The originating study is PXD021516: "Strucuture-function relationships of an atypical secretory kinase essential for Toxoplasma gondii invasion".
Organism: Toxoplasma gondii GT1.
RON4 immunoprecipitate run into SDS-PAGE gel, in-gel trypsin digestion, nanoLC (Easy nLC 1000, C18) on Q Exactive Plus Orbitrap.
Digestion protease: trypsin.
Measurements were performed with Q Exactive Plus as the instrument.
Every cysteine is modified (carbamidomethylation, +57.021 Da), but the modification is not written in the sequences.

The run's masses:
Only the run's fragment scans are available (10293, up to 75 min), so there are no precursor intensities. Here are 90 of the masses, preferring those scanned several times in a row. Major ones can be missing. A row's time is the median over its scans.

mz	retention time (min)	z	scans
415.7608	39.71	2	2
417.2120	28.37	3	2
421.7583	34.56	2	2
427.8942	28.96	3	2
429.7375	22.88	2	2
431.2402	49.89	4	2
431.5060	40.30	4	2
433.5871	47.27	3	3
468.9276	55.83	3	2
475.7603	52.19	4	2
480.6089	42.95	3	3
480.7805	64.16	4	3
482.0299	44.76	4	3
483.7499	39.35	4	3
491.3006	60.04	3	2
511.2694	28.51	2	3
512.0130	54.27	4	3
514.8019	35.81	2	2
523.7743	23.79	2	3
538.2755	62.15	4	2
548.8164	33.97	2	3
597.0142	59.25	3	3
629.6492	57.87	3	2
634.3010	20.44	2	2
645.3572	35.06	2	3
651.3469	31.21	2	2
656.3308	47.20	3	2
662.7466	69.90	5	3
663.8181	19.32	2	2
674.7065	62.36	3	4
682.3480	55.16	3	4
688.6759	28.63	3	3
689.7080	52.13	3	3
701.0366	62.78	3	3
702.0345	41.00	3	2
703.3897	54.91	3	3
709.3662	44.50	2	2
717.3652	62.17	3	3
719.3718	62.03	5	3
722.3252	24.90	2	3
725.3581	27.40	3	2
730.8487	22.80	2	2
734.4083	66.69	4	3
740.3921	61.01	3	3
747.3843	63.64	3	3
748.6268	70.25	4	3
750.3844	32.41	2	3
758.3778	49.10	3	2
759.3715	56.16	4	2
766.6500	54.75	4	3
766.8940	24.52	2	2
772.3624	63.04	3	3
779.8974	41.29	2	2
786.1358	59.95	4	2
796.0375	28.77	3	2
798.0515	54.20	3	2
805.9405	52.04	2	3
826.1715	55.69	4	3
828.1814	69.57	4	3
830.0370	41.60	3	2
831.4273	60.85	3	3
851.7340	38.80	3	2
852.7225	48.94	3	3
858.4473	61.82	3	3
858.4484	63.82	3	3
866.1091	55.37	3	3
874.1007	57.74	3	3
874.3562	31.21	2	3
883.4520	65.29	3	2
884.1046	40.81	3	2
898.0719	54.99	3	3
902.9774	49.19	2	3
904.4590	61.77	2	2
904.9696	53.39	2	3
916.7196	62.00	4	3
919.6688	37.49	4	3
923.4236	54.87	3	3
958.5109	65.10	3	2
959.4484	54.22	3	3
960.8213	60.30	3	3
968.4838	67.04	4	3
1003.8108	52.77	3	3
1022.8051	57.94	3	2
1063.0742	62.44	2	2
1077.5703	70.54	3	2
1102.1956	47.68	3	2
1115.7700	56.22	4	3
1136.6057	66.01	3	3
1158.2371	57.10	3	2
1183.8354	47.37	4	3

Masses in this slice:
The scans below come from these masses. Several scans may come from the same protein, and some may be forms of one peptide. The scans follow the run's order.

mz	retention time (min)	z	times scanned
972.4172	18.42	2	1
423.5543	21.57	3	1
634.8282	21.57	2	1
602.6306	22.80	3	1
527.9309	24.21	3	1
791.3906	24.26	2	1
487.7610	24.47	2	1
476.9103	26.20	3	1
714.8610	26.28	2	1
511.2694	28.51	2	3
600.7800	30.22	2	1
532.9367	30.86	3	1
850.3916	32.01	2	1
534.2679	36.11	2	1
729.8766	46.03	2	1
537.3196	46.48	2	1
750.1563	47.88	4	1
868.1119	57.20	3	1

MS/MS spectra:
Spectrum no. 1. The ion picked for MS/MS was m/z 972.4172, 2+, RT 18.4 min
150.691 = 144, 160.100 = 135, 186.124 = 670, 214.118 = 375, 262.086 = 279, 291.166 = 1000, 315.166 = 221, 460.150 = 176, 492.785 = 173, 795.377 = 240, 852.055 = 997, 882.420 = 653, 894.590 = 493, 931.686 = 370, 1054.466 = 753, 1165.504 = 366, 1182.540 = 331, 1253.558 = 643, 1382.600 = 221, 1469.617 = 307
Fragment assignments: y3 = 291.166, y12 = 1054.466, a2 = 186.124, y10 = 882.420, y14 = 1253.558, b2 = 214.118, y13-NH3 = 1165.504, y16 = 1469.617, internal TC = 262.086, y9 = 795.377, y15 = 1382.600, b3 = 315.166
Top candidate: NVTCSEAQGDSSGSSSVSGK - 99%
From: FACT complex subunit (TGGT1_221670, S7ULL0)

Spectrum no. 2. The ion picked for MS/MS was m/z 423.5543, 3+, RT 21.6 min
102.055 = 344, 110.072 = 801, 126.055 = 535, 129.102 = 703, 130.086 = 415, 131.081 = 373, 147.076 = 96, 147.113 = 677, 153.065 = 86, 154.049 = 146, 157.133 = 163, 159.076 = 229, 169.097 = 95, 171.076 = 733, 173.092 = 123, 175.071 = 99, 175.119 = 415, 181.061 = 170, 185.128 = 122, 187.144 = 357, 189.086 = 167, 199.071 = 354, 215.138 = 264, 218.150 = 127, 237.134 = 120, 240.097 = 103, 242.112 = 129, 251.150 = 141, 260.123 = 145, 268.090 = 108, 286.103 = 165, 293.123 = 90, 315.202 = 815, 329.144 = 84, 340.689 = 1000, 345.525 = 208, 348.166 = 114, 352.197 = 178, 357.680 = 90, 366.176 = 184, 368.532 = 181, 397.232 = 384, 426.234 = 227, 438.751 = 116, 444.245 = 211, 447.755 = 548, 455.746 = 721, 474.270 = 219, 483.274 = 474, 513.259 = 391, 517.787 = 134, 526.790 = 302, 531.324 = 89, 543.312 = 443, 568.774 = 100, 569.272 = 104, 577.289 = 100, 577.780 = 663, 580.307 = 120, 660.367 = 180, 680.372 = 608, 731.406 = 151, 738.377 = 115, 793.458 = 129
Fragment assignments: y6^2 = 340.689, y3 = 315.202, immonium H = 110.072, y1-H2O = 129.102, y1 = 147.113, y6 = 680.372, y8^2 = 447.755, y9^2 = 483.274, y5 = 543.312, y1-NH3 = 130.086, y7^2 = 397.232, internal SA-CO = 131.081, internal TL-CO = 187.144, b2-H2O = 199.071, a1 = 102.055, y10^2 = 526.790, internal TL = 215.138, internal SA = 159.076, y4-H2O = 426.234, y9-H2O^2 = 474.270, y4 = 444.245, internal HVE = 366.176, internal TLH = 352.197, a2 = 189.086, b3-H2O = 286.103, internal SAT = 260.123, internal LH = 251.150, y10-H2O^2 = 517.787, y7 = 793.458, internal SAT-H2O = 242.112, y2 = 218.150, internal AT = 173.092, internal HV = 237.134, y8-H2O^2 = 438.751, internal HVE-H2O = 348.166, internal SS = 175.071, internal SS-CO = 147.076, internal PA = 169.097
Top candidate: ESSATLHVEPAK - 99%
From: Dihydrolipoyl dehydrogenase (TGGT1_206470, A0A125YH62)

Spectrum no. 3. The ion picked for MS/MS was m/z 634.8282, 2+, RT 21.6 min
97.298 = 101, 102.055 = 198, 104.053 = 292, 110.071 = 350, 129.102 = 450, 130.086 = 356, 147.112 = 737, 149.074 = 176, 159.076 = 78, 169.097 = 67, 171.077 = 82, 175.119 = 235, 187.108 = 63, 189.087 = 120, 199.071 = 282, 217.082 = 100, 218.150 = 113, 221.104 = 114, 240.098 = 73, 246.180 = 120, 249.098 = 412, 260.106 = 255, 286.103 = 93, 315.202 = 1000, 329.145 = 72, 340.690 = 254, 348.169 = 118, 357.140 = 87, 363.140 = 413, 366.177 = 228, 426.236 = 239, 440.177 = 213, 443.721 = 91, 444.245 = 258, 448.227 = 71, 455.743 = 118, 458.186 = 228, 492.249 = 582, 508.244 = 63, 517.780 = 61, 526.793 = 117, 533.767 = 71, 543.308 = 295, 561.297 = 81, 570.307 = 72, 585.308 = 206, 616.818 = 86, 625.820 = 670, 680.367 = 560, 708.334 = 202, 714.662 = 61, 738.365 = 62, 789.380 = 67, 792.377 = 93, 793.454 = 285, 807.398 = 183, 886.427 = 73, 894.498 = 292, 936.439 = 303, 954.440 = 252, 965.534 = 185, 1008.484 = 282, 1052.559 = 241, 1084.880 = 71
Same neutral mass as scan 2, in a different charge state and at about the same time. The peaks in common include scan 2's y2, y3, y4, y5, y6, y6^2, y7 and y10^2.
Fragment assignments: y3 = 315.202, y1 = 147.112, parent-H2O^2 = 625.820, y6 = 680.367, y1-H2O = 129.102, y1-NH3 = 130.086, immonium H = 110.071, b9-H2O = 936.439, y5 = 543.308, y8 = 894.498, y7 = 793.454, b2-H2O = 199.071, y4 = 444.245, y6^2 = 340.690, b9 = 954.440, y10 = 1052.559, y4-H2O = 426.236, internal HVE = 366.177, b5-H2O = 458.186, b7-H2O = 708.334, a1 = 102.055, y9 = 965.534, b8-H2O = 807.398, a2 = 189.087, y10^2 = 526.793, y2 = 218.150, b2 = 217.082, b3-H2O = 286.103, b4-H2O = 357.140, y11-H2O^2 = 561.297, internal SA = 159.076, y11^2 = 570.307, internal PA = 169.097, y10-H2O^2 = 517.780
Top candidate: ESSATLHVEPAK - 99%
From: Dihydrolipoyl dehydrogenase (TGGT1_206470, A0A125YH62)

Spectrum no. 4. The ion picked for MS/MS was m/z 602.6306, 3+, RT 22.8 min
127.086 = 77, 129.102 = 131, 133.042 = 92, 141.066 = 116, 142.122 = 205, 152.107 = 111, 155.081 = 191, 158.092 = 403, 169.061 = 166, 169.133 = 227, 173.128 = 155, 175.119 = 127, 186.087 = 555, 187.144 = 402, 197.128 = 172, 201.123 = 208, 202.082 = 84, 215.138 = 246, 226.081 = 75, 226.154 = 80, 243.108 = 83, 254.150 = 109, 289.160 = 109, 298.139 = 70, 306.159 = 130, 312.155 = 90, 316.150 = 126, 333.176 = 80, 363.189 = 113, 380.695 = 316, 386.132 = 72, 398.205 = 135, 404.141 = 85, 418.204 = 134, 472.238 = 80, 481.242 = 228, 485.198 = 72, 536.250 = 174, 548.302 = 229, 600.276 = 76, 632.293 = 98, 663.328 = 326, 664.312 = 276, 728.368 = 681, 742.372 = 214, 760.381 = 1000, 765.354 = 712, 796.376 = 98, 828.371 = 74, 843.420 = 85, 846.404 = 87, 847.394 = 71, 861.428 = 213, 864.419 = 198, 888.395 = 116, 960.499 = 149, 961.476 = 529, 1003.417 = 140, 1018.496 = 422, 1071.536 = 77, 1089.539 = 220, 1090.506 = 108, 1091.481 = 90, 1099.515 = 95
Fragment assignments: y7 = 760.381, a2 = 187.144, y6 = 663.328, y7^2 = 380.695, b2 = 215.138, y5 = 548.302, y10 = 1089.539, y7-H2O = 742.372, y8 = 861.428, b2-H2O = 197.128, y9 = 960.499, internal PN[+0.9840]GK = 398.205, y1-H2O = 129.102, internal SVE = 316.150, y3 = 363.189, y15^2 = 796.376, b3-H2O = 312.155, internal DSNS = 404.141, y8-H2O = 843.420, y9-NH3^2 = 472.238, y10-H2O = 1071.536, b8-H2O = 828.371, internal SVE-H2O = 298.139
Top candidate: LTDSNSVEVTPN[+0.9840]GKSEK - 99%
From: Dihydrolipoyl dehydrogenase (TGGT1_206470, A0A125YH62)

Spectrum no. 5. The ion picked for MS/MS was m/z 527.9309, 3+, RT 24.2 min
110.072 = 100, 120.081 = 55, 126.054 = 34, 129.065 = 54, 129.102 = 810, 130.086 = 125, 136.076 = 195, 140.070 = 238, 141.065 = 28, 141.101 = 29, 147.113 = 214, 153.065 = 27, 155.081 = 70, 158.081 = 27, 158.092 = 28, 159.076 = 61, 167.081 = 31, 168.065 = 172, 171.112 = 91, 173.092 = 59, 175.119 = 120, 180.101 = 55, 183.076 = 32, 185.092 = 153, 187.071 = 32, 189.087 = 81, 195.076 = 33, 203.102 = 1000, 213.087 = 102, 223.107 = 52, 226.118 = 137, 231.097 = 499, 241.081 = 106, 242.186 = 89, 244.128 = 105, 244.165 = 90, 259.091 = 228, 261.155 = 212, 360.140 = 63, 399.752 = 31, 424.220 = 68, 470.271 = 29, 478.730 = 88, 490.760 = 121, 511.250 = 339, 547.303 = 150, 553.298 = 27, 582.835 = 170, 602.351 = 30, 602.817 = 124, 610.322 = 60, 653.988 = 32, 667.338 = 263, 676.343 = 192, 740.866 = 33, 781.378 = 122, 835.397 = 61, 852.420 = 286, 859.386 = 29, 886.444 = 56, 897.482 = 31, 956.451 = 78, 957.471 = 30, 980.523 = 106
Fragment assignments: a2 = 203.102, y1-H2O = 129.102, b2 = 231.097, y4 = 511.250, y8 = 852.420, y6 = 667.338, internal EE = 259.091, y1 = 147.113, y2 = 261.155, immonium Y = 136.076, y12^2 = 676.343, y10^2 = 547.303, y1-NH3 = 130.086, y11-H2O^2 = 602.817, y7 = 781.378, y9^2 = 490.760, internal EE-H2O = 241.081, y9 = 980.523, y2-NH3 = 244.128, b2-H2O = 213.087, internal LK = 242.186, y3 = 424.220, b3 = 360.140, y8-NH3 = 835.397, y5 = 610.322, y13^2 = 740.866
Top candidate: TEEELKANGVSYNK - 99%
From: Dihydrolipoyl dehydrogenase (TGGT1_206470, A0A125YH62)

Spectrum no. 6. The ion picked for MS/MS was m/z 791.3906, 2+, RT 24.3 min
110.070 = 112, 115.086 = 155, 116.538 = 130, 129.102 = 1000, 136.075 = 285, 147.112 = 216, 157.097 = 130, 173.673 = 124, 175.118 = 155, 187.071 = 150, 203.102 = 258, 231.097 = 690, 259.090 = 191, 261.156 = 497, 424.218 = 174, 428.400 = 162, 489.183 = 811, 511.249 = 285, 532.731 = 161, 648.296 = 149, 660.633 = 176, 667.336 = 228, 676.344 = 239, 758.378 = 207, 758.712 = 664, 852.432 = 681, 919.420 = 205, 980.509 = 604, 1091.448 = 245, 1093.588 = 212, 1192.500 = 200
Same neutral mass as scan 5, in a different charge state and at about the same time. The peaks in common include that scan's y1, y2, y3, y4, y6, y8, y9 and y12^2.
Fragment assignments: y1-H2O = 129.102, b4 = 489.183, b2 = 231.097, y8 = 852.432, y9 = 980.509, y2 = 261.156, immonium Y = 136.075, y4 = 511.249, a2 = 203.102, y12^2 = 676.344, y6 = 667.336, y1 = 147.112, y10 = 1093.588, internal EE = 259.090, y3 = 424.218, internal GV = 157.097
Top candidate: TEEELKANGVSYNK - 99%
From: Dihydrolipoyl dehydrogenase (TGGT1_206470, A0A125YH62)

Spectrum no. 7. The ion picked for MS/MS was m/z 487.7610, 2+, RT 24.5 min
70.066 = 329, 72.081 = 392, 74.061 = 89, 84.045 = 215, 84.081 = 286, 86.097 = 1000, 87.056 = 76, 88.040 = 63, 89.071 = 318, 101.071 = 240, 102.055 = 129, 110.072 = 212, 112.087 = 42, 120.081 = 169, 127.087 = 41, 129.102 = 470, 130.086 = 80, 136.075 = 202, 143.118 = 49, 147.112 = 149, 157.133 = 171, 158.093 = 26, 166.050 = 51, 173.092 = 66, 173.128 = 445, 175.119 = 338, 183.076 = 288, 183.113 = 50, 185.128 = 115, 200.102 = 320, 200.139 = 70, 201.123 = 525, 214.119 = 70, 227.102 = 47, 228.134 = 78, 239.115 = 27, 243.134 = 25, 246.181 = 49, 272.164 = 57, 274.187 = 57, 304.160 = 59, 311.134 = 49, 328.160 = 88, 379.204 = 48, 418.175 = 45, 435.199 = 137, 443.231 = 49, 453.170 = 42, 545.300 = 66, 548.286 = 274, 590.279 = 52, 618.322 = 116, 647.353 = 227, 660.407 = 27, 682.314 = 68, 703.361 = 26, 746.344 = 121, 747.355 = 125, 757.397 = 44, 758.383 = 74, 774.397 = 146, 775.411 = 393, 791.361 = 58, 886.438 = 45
Fragment assignments: immonium L/I = 86.097, b2 = 201.123, y1-H2O = 129.102, a2 = 173.128, immonium V = 72.081, immonium K-NH3 = 84.081, y1 = 147.112, y8 = 774.397, a1 = 74.061, y1-NH3 = 130.086, immonium D = 88.040, y6 = 590.279, b2-H2O = 183.113, y2 = 246.181, y7 = 703.361
Top candidate: TVAIDGGDVK - 90%
From: FACT complex subunit (TGGT1_221670, S7ULL0)
Further peaks fit a co-eluting peptide: AQQVLMER (2+, m/z 487.76): y1 = 175.119, b2 = 200.102, y2 = 304.160, b3 = 328.160, y3 = 435.199, y4 = 548.286, y5 = 647.353, y6 = 775.411

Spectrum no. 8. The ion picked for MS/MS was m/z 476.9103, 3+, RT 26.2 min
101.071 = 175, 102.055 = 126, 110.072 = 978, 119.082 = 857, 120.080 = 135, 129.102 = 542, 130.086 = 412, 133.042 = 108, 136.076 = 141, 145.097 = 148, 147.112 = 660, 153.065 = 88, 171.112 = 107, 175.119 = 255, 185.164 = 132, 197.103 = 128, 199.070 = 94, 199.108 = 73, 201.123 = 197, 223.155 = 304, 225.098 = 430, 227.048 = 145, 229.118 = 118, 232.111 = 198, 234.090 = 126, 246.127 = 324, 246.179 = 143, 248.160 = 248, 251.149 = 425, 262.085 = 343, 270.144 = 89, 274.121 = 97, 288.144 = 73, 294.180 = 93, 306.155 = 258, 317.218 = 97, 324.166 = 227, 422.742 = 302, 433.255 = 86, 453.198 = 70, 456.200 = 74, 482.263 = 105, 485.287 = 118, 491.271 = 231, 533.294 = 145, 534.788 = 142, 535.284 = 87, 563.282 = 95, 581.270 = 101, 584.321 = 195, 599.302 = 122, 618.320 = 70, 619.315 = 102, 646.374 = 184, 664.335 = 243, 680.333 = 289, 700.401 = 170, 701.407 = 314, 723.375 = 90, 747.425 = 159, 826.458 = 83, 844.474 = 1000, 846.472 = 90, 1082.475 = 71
Fragment assignments: y8 = 844.474, immonium H = 110.072, y1 = 147.112, y1-H2O = 129.102, internal SH = 225.098, y1-NH3 = 130.086, b2 = 262.085, y8^2 = 422.742, internal VSH-H2O = 306.155, y12^2 = 664.335, y9^2 = 491.271, internal VSH = 324.166, internal LS = 201.123, y11^2 = 584.321, y6 = 646.374, y7 = 747.425, y5 = 533.294, y2 = 246.179, y10^2 = 534.788, internal SH-CO = 197.103, a2 = 234.090, immonium E = 102.055, internal PTLSEA = 599.302, immonium C(cam) = 133.042, internal AV = 171.112, y9-H2O^2 = 482.263, y3 = 317.218, y8-H2O = 826.458, internal PT = 199.108
Top candidate: TCVSHPTLSEAVK - 99%
From: Dihydrolipoyl dehydrogenase (TGGT1_206470, A0A125YH62)

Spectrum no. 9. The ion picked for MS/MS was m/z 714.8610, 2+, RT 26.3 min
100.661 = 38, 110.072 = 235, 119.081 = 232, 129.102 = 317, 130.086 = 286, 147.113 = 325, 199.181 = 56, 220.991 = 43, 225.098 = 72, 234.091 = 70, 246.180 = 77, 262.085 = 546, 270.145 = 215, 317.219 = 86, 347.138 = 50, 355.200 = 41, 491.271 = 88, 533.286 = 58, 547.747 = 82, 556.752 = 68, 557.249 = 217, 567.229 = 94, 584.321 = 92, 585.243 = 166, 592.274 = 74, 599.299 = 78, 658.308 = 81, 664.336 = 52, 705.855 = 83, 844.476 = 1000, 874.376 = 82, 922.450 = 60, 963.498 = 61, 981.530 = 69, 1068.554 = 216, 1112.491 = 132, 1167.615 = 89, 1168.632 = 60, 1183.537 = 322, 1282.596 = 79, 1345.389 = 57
Same neutral mass as scan 8, at another charge and at about the same time. The peaks in common include that scan's y1, y2, y3, y5, y8, y9^2, y11^2 and y12^2.
Fragment assignments: y8 = 844.476, b2 = 262.085, y1 = 147.113, b11 = 1183.537, y1-H2O = 129.102, y1-NH3 = 130.086, immonium H = 110.072, a5 = 557.249, y10 = 1068.554, b5 = 585.243, b10 = 1112.491, b5-H2O = 567.229, y11^2 = 584.321, y11 = 1167.615, y9^2 = 491.271, y3 = 317.219, parent-H2O^2 = 705.855, b10-H2O^2 = 547.747, b12 = 1282.596, internal PTLSEA = 599.299, y2 = 246.180, b11^2 = 592.274, internal SH = 225.098, a2 = 234.091, y9 = 981.530, b10^2 = 556.752, y5 = 533.286, y12^2 = 664.336, internal CVS = 347.138
Top candidate: TCVSHPTLSEAVK - 99%
From: Dihydrolipoyl dehydrogenase (TGGT1_206470, A0A125YH62)

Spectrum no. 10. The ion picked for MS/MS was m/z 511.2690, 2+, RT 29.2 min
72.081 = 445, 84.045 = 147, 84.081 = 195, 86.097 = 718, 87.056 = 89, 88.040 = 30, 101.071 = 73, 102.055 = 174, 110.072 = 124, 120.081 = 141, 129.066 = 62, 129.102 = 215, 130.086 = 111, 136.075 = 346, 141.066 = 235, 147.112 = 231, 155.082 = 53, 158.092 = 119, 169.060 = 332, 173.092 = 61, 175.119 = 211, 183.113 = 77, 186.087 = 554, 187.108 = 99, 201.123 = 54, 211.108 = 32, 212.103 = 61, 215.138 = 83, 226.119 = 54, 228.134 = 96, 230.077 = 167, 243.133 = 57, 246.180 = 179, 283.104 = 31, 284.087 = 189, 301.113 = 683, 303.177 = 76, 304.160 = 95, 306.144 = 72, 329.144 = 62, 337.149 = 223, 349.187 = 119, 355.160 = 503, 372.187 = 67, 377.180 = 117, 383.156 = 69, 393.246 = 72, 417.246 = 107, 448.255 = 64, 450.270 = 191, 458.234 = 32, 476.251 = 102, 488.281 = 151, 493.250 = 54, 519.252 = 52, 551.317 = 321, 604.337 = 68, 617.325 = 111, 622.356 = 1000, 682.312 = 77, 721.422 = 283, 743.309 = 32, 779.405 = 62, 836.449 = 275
Fragment assignments: y6 = 622.356, b3 = 301.113, b2 = 186.087, immonium V = 72.081, b2-NH3 = 169.060, y5 = 551.317, y7 = 721.422, y8 = 836.449, y1 = 147.112, y1-H2O = 129.102, immonium K-NH3 = 84.081, y4 = 450.270, b3-NH3 = 284.087, y2 = 246.180, internal ND = 230.077, immonium F = 120.081, a2 = 158.092, internal ATGF = 377.180, y1-NH3 = 130.086, immonium N = 87.056, y3 = 393.246, internal TGF = 306.144, b4-NH3 = 383.156, y6-H2O = 604.337, internal NDV = 329.144, internal AT = 173.092, internal AT-H2O = 155.082, b3-H2O = 283.104, immonium D = 88.040
Top candidate: ANDVATGFVK - 99%
From: Dihydrolipoyl dehydrogenase (TGGT1_206470, A0A125YH62)

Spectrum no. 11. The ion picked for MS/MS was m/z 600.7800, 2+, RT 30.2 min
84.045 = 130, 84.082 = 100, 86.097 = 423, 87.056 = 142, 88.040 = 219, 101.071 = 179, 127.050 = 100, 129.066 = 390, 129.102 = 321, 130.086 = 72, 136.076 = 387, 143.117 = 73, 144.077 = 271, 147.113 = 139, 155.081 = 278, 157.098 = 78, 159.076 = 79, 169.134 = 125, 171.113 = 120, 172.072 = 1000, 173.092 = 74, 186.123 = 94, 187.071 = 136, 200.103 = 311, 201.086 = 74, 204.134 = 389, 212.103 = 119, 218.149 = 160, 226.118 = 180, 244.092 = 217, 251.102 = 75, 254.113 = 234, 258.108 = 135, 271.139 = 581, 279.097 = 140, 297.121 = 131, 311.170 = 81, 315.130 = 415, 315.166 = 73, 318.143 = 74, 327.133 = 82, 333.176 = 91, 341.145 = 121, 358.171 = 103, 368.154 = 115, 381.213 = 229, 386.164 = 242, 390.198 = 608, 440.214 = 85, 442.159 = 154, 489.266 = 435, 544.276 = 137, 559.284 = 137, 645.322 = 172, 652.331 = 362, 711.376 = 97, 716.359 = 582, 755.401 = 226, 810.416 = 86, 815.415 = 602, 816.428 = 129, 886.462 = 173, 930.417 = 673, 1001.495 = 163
Fragment assignments: b2 = 172.072, y8 = 930.417, y4 = 390.198, b3 = 271.139, y5 = 489.266, y2 = 204.134, immonium Y = 136.076, y6 = 652.331, y1-H2O = 129.102, a2 = 144.077, b4 = 386.164, b3-NH3 = 254.113, immonium D = 88.040, internal GEG = 244.092, internal DYY = 442.159, a1 = 87.056, internal DY = 279.097, y1 = 147.113, internal GE = 187.071, immonium E-H2O = 84.045, b4-H2O = 368.154, a4 = 358.171, immonium K-NH3 = 84.082, y2-H2O = 186.123, y3 = 333.176, internal YY = 327.133, internal GE-CO = 159.076, internal GV = 157.098, internal DY-CO = 251.102, y3-H2O = 315.166, y1-NH3 = 130.086
Top candidate: NGVDYYVGEGK - 99%
From: Dihydrolipoyl dehydrogenase (TGGT1_206470, A0A125YH62)
Further peaks fit a co-eluting peptide: AGADAVATYYAK (2+, m/z 600.80): b2 = 129.066, b3 = 200.103, y2 = 218.149, b4 = 315.130, y3 = 381.213, y4 = 544.276, y5 = 645.322, y6 = 716.359, y8 = 886.462, y9 = 1001.495

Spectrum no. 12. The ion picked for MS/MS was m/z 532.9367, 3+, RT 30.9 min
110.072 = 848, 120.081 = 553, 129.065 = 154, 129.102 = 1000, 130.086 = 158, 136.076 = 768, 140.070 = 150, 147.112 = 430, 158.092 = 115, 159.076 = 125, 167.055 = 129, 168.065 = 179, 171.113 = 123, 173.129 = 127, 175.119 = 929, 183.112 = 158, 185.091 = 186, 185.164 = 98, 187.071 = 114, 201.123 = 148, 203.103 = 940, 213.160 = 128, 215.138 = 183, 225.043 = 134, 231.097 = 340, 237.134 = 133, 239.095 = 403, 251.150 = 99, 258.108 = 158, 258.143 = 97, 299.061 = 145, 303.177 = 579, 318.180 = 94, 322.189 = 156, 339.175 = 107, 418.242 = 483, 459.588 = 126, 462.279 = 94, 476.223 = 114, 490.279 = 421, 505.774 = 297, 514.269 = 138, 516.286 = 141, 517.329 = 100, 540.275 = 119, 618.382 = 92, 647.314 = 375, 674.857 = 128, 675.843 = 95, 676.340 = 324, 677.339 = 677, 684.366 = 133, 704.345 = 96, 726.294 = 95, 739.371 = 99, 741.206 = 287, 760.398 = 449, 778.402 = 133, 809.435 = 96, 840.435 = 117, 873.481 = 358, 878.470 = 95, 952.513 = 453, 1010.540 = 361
Fragment assignments: a2 = 203.103, y1 = 175.119, immonium H = 110.072, y4 = 418.242, y7 = 760.398, y6 = 647.314, y9 = 1010.540, y8 = 873.481, b2 = 231.097, y9^2 = 505.774, y12-H2O^2 = 674.857, y1-NH3 = 158.092, y13-H2O^2 = 739.371
Top candidate: TEEQVHLLNDGVSR - 99%
From: ATP-binding cassette G family transporter ABCG89 (TGGT1_290580, A0A125YQL2)

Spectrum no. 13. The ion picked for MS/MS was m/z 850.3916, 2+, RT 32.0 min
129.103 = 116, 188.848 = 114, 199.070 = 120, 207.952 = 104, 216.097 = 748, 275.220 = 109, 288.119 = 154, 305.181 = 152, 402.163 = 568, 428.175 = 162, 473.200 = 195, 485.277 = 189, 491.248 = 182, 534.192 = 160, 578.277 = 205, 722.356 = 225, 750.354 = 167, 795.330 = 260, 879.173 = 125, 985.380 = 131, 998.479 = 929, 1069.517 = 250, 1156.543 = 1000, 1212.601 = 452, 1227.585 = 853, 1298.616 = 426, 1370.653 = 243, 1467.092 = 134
Fragment assignments: y12 = 1156.543, y10 = 998.479, y13 = 1227.585, b2 = 216.097, b4 = 402.163, y14 = 1298.616, y11 = 1069.517, y6 = 578.277, b5 = 473.200, y5 = 491.248, y8 = 750.354, internal TDA = 288.119, y3 = 305.181, b2-NH3 = 199.070, y1-H2O = 129.103
Top candidate: NTDAAASAFTTASGEASK - 99%
From: Uncharacterized protein (TGGT1_288290, S7UQ79)

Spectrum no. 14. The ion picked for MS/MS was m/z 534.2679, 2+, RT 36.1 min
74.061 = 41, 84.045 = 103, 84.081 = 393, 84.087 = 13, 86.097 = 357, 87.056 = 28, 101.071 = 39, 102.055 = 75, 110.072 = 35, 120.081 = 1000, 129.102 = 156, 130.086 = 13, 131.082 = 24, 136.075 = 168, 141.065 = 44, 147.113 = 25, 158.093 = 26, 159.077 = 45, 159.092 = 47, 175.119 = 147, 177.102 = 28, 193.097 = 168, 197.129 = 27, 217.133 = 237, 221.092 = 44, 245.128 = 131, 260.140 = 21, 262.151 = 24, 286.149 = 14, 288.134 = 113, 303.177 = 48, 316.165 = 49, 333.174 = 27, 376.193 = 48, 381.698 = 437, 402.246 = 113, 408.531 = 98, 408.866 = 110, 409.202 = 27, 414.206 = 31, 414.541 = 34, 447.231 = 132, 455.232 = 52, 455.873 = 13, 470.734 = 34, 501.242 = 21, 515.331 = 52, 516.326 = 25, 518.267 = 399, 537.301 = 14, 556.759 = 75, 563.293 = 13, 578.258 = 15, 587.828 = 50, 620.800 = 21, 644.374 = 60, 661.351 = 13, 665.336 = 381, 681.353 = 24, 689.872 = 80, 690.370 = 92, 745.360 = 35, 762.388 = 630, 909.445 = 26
Fragment assignments: immonium F = 120.081, y7 = 762.388, y7^2 = 381.698, y5 = 518.267, y6 = 665.336, internal FP-CO = 217.133, y1 = 175.119, y4 = 447.231, internal FP = 245.128, b3-H2O = 288.134, y8^2 = 455.232, internal PFA = 316.165, y3 = 376.193, b2 = 159.077, b2-H2O = 141.065, immonium T = 74.061, y7-NH3 = 745.360, immonium N = 87.056, y6^2 = 333.174, y1-NH3 = 158.093, y2 = 262.151, a2 = 131.082, y5-NH3 = 501.242
Top candidate: GTFPFAANSR - 99%
From: Dihydrolipoyl dehydrogenase (TGGT1_206470, A0A125YH62)

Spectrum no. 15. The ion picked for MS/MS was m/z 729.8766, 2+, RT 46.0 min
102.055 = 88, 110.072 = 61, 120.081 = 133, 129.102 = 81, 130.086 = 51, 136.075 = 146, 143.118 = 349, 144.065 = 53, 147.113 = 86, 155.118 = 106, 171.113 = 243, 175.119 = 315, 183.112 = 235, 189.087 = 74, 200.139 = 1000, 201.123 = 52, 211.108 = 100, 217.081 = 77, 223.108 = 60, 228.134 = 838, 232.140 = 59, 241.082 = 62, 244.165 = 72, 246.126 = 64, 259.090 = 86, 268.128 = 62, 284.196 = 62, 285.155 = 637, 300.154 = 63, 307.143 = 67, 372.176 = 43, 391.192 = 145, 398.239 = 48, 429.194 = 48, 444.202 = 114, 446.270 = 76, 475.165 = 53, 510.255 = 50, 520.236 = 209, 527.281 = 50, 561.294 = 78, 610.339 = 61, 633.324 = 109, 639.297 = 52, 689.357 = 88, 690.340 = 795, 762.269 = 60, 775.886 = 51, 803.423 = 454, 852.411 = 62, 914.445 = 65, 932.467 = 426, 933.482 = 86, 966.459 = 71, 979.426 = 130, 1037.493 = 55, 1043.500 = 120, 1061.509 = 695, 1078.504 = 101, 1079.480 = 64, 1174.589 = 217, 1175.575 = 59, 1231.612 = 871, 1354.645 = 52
Fragment assignments: a2 = 200.139, y11 = 1231.612, b2 = 228.134, y6 = 690.340, y9 = 1061.509, b3 = 285.155, y7 = 803.423, y8 = 932.467, internal LG-CO = 143.118, y1 = 175.119, internal LG = 171.113, y10 = 1174.589, y4 = 520.236, y3 = 391.192, y9-H2O = 1043.500, y5 = 633.324, b2-NH3 = 211.108, immonium E = 102.055, internal EE = 259.090, internal TD = 217.081, internal TD-CO = 189.087, internal GLE = 300.154, b3-NH3 = 268.128, internal EE-H2O = 241.082, internal LGL = 284.196, b6-NH3 = 639.297, b5 = 527.281, b5-NH3 = 510.255, internal GLEE = 429.194, b4 = 398.239, internal LEE = 372.176
Top candidate: NLGLEELGIETDR - 99%
From: Dihydrolipoyl dehydrogenase (TGGT1_206470, A0A125YH62)

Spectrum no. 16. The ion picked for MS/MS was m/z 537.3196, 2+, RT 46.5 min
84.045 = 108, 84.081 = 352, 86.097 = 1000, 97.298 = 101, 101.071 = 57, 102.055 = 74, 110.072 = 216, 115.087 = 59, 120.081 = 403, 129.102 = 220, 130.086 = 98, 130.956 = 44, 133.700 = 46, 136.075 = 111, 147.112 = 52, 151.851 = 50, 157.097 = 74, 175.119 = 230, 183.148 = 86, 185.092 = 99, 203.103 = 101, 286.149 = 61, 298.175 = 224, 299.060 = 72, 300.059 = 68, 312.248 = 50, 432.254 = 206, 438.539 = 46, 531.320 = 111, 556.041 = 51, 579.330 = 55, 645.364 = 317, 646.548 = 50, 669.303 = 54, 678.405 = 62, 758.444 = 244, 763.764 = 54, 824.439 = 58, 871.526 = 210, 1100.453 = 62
Fragment assignments: immonium L/I = 86.097, y6 = 645.364, y7 = 758.444, y1 = 175.119, b3-H2O = 298.175, y8 = 871.526, y4 = 432.254, y5 = 531.320, b2 = 203.103, b2-H2O = 185.092
Top candidate: TTLLNVLSGR - 99%
From: ATP-binding cassette G family transporter ABCG89 (TGGT1_290580, A0A125YQL2)

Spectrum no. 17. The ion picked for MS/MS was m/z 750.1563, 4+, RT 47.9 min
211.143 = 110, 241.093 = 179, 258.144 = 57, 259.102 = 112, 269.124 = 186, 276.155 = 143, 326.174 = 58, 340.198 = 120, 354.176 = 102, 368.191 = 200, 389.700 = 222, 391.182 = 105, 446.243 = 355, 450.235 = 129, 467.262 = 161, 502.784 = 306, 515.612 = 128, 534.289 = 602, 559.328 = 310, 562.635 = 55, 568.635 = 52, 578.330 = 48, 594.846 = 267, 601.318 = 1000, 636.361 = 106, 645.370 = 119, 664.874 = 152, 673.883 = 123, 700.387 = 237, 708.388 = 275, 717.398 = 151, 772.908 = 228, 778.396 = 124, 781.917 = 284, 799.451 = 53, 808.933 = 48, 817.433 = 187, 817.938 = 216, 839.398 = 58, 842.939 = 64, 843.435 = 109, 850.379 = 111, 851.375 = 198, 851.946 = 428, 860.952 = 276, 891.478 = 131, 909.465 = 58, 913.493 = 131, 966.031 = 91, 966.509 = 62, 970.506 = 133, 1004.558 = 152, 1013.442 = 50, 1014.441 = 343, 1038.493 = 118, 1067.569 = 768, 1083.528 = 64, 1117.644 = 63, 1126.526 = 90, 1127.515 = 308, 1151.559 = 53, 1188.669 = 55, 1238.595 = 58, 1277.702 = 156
Fragment assignments: y5 = 601.318, y10 = 1067.569, y10^2 = 534.289, b17-H2O^2 = 851.946, b8^2 = 446.243, b10^2 = 559.328, b9^2 = 502.784, b15^2 = 781.917, b17^2 = 860.952, b14-H2O^2 = 708.388, b11^2 = 594.846, y6 = 700.387, b15-H2O^2 = 772.908, b7^2 = 389.700, b16^2 13C = 817.938, internal PGNV = 368.191, b16^2 = 817.433, internal PGN = 269.124, internal PGNVV = 467.262, y12 = 1277.702, b13-H2O^2 = 664.874, b9 = 1004.558, b14^2 = 717.398, y2 = 276.155, y9 = 970.506, y8 = 913.493, b8 = 891.478, b7 = 778.396, b13^2 = 673.883, b12^2 = 645.370, internal PL = 211.143, b12-H2O^2 = 636.361, y3 = 391.182, b19^2 = 966.031, b10 = 1117.644, b18^2 = 909.465, y2-H2O = 258.144, b11 = 1188.669, y7 = 799.451, internal PLPGNV = 578.330, b16-NH3^2 = 808.933
Top candidate: QRLDAGHIILATGSEASPLPGNVVPIDEK - 99%
From: Dihydrolipoyl dehydrogenase (TGGT1_206470, A0A125YH62)

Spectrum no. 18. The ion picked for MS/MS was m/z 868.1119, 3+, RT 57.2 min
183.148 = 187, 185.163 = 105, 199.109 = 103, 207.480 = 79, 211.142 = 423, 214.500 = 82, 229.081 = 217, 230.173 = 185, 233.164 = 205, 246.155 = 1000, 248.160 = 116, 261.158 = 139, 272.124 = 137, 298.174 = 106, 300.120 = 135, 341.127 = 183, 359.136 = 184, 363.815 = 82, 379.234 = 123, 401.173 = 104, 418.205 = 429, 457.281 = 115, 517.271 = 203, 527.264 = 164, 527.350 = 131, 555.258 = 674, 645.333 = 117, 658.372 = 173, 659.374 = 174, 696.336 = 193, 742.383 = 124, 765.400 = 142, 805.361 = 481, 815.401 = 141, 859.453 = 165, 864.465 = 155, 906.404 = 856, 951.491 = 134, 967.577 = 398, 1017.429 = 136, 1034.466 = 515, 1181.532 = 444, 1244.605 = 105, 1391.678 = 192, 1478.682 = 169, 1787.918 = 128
Fragment assignments: y2 = 246.155, y8 = 906.404, internal PTCPV = 555.258, y9 = 1034.466, y7 = 805.361, y10 = 1181.532, y4 = 418.205, internal LP = 211.142, a2 = 233.164, y5 = 517.271, y12^2 = 696.336, y12 = 1391.678, internal LP-CO = 183.148, internal PTC = 359.136, internal PTC-H2O = 341.127, y13 = 1478.682, b7 = 815.401, b2 = 261.158, internal VGD = 272.124, y9-NH3 = 1017.429, y16 = 1787.918, y6 = 645.333, internal SPL = 298.174, y4-NH3 = 401.173
Top candidate: FLPTCPVPLVSPLFQTCQVGDAR - 99%
From: Uncharacterized protein (TGGT1_312420, S7USQ4)

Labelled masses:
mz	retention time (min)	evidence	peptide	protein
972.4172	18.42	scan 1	NVTCSEAQGDSSGSSSVSGK	FACT complex subunit (S7ULL0)
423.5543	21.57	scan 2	ESSATLHVEPAK	Dihydrolipoyl dehydrogenase (A0A125YH62)
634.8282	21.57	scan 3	ESSATLHVEPAK	Dihydrolipoyl dehydrogenase (A0A125YH62)
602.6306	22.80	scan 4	LTDSNSVEVTPN[+0.9840]GKSEK	Dihydrolipoyl dehydrogenase (A0A125YH62)
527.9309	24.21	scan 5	TEEELKANGVSYNK	Dihydrolipoyl dehydrogenase (A0A125YH62)
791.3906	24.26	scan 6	TEEELKANGVSYNK	Dihydrolipoyl dehydrogenase (A0A125YH62)
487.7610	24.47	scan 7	TVAIDGGDVK	FACT complex subunit (S7ULL0)
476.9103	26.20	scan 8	TCVSHPTLSEAVK	Dihydrolipoyl dehydrogenase (A0A125YH62)
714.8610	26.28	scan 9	TCVSHPTLSEAVK	Dihydrolipoyl dehydrogenase (A0A125YH62)
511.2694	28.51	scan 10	ANDVATGFVK	Dihydrolipoyl dehydrogenase (A0A125YH62)
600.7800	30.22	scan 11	NGVDYYVGEGK	Dihydrolipoyl dehydrogenase (A0A125YH62)
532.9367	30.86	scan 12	TEEQVHLLNDGVSR	ATP-binding cassette G family transporter ABCG89 (A0A125YQL2)
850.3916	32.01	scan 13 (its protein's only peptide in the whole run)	NTDAAASAFTTASGEASK	Uncharacterized protein (S7UQ79) (rests on one peptide)
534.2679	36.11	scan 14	GTFPFAANSR	Dihydrolipoyl dehydrogenase (A0A125YH62)
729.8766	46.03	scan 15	NLGLEELGIETDR	Dihydrolipoyl dehydrogenase (A0A125YH62)
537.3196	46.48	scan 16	TTLLNVLSGR	ATP-binding cassette G family transporter ABCG89 (A0A125YQL2)
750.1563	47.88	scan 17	QRLDAGHIILATGSEASPLPGNVVPIDEK	Dihydrolipoyl dehydrogenase (A0A125YH62)
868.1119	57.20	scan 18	FLPTCPVPLVSPLFQTCQVGDAR	Uncharacterized protein (S7USQ4)

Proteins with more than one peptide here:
- Scans 1 and 7: 2 peptides of FACT complex subunit (TGGT1_221670, S7ULL0). These scans cover residues 66-75 and 699-718 of its 1198 residues.
- Scans 2, 3, 4, 5, 6, 8, 9, 10, 11, 14, 15 and 17: 9 peptides of Dihydrolipoyl dehydrogenase (TGGT1_206470, A0A125YH62). These scans cover residues 152-208, 294-305, 329-341, 415-438, 441-450 and 493-505 of its 519 residues.
- Scans 12 and 16: 2 peptides of ATP-binding cassette G family transporter ABCG89 (TGGT1_290580, A0A125YQL2). These scans cover residues 59-72 and 171-180 of its 812 residues.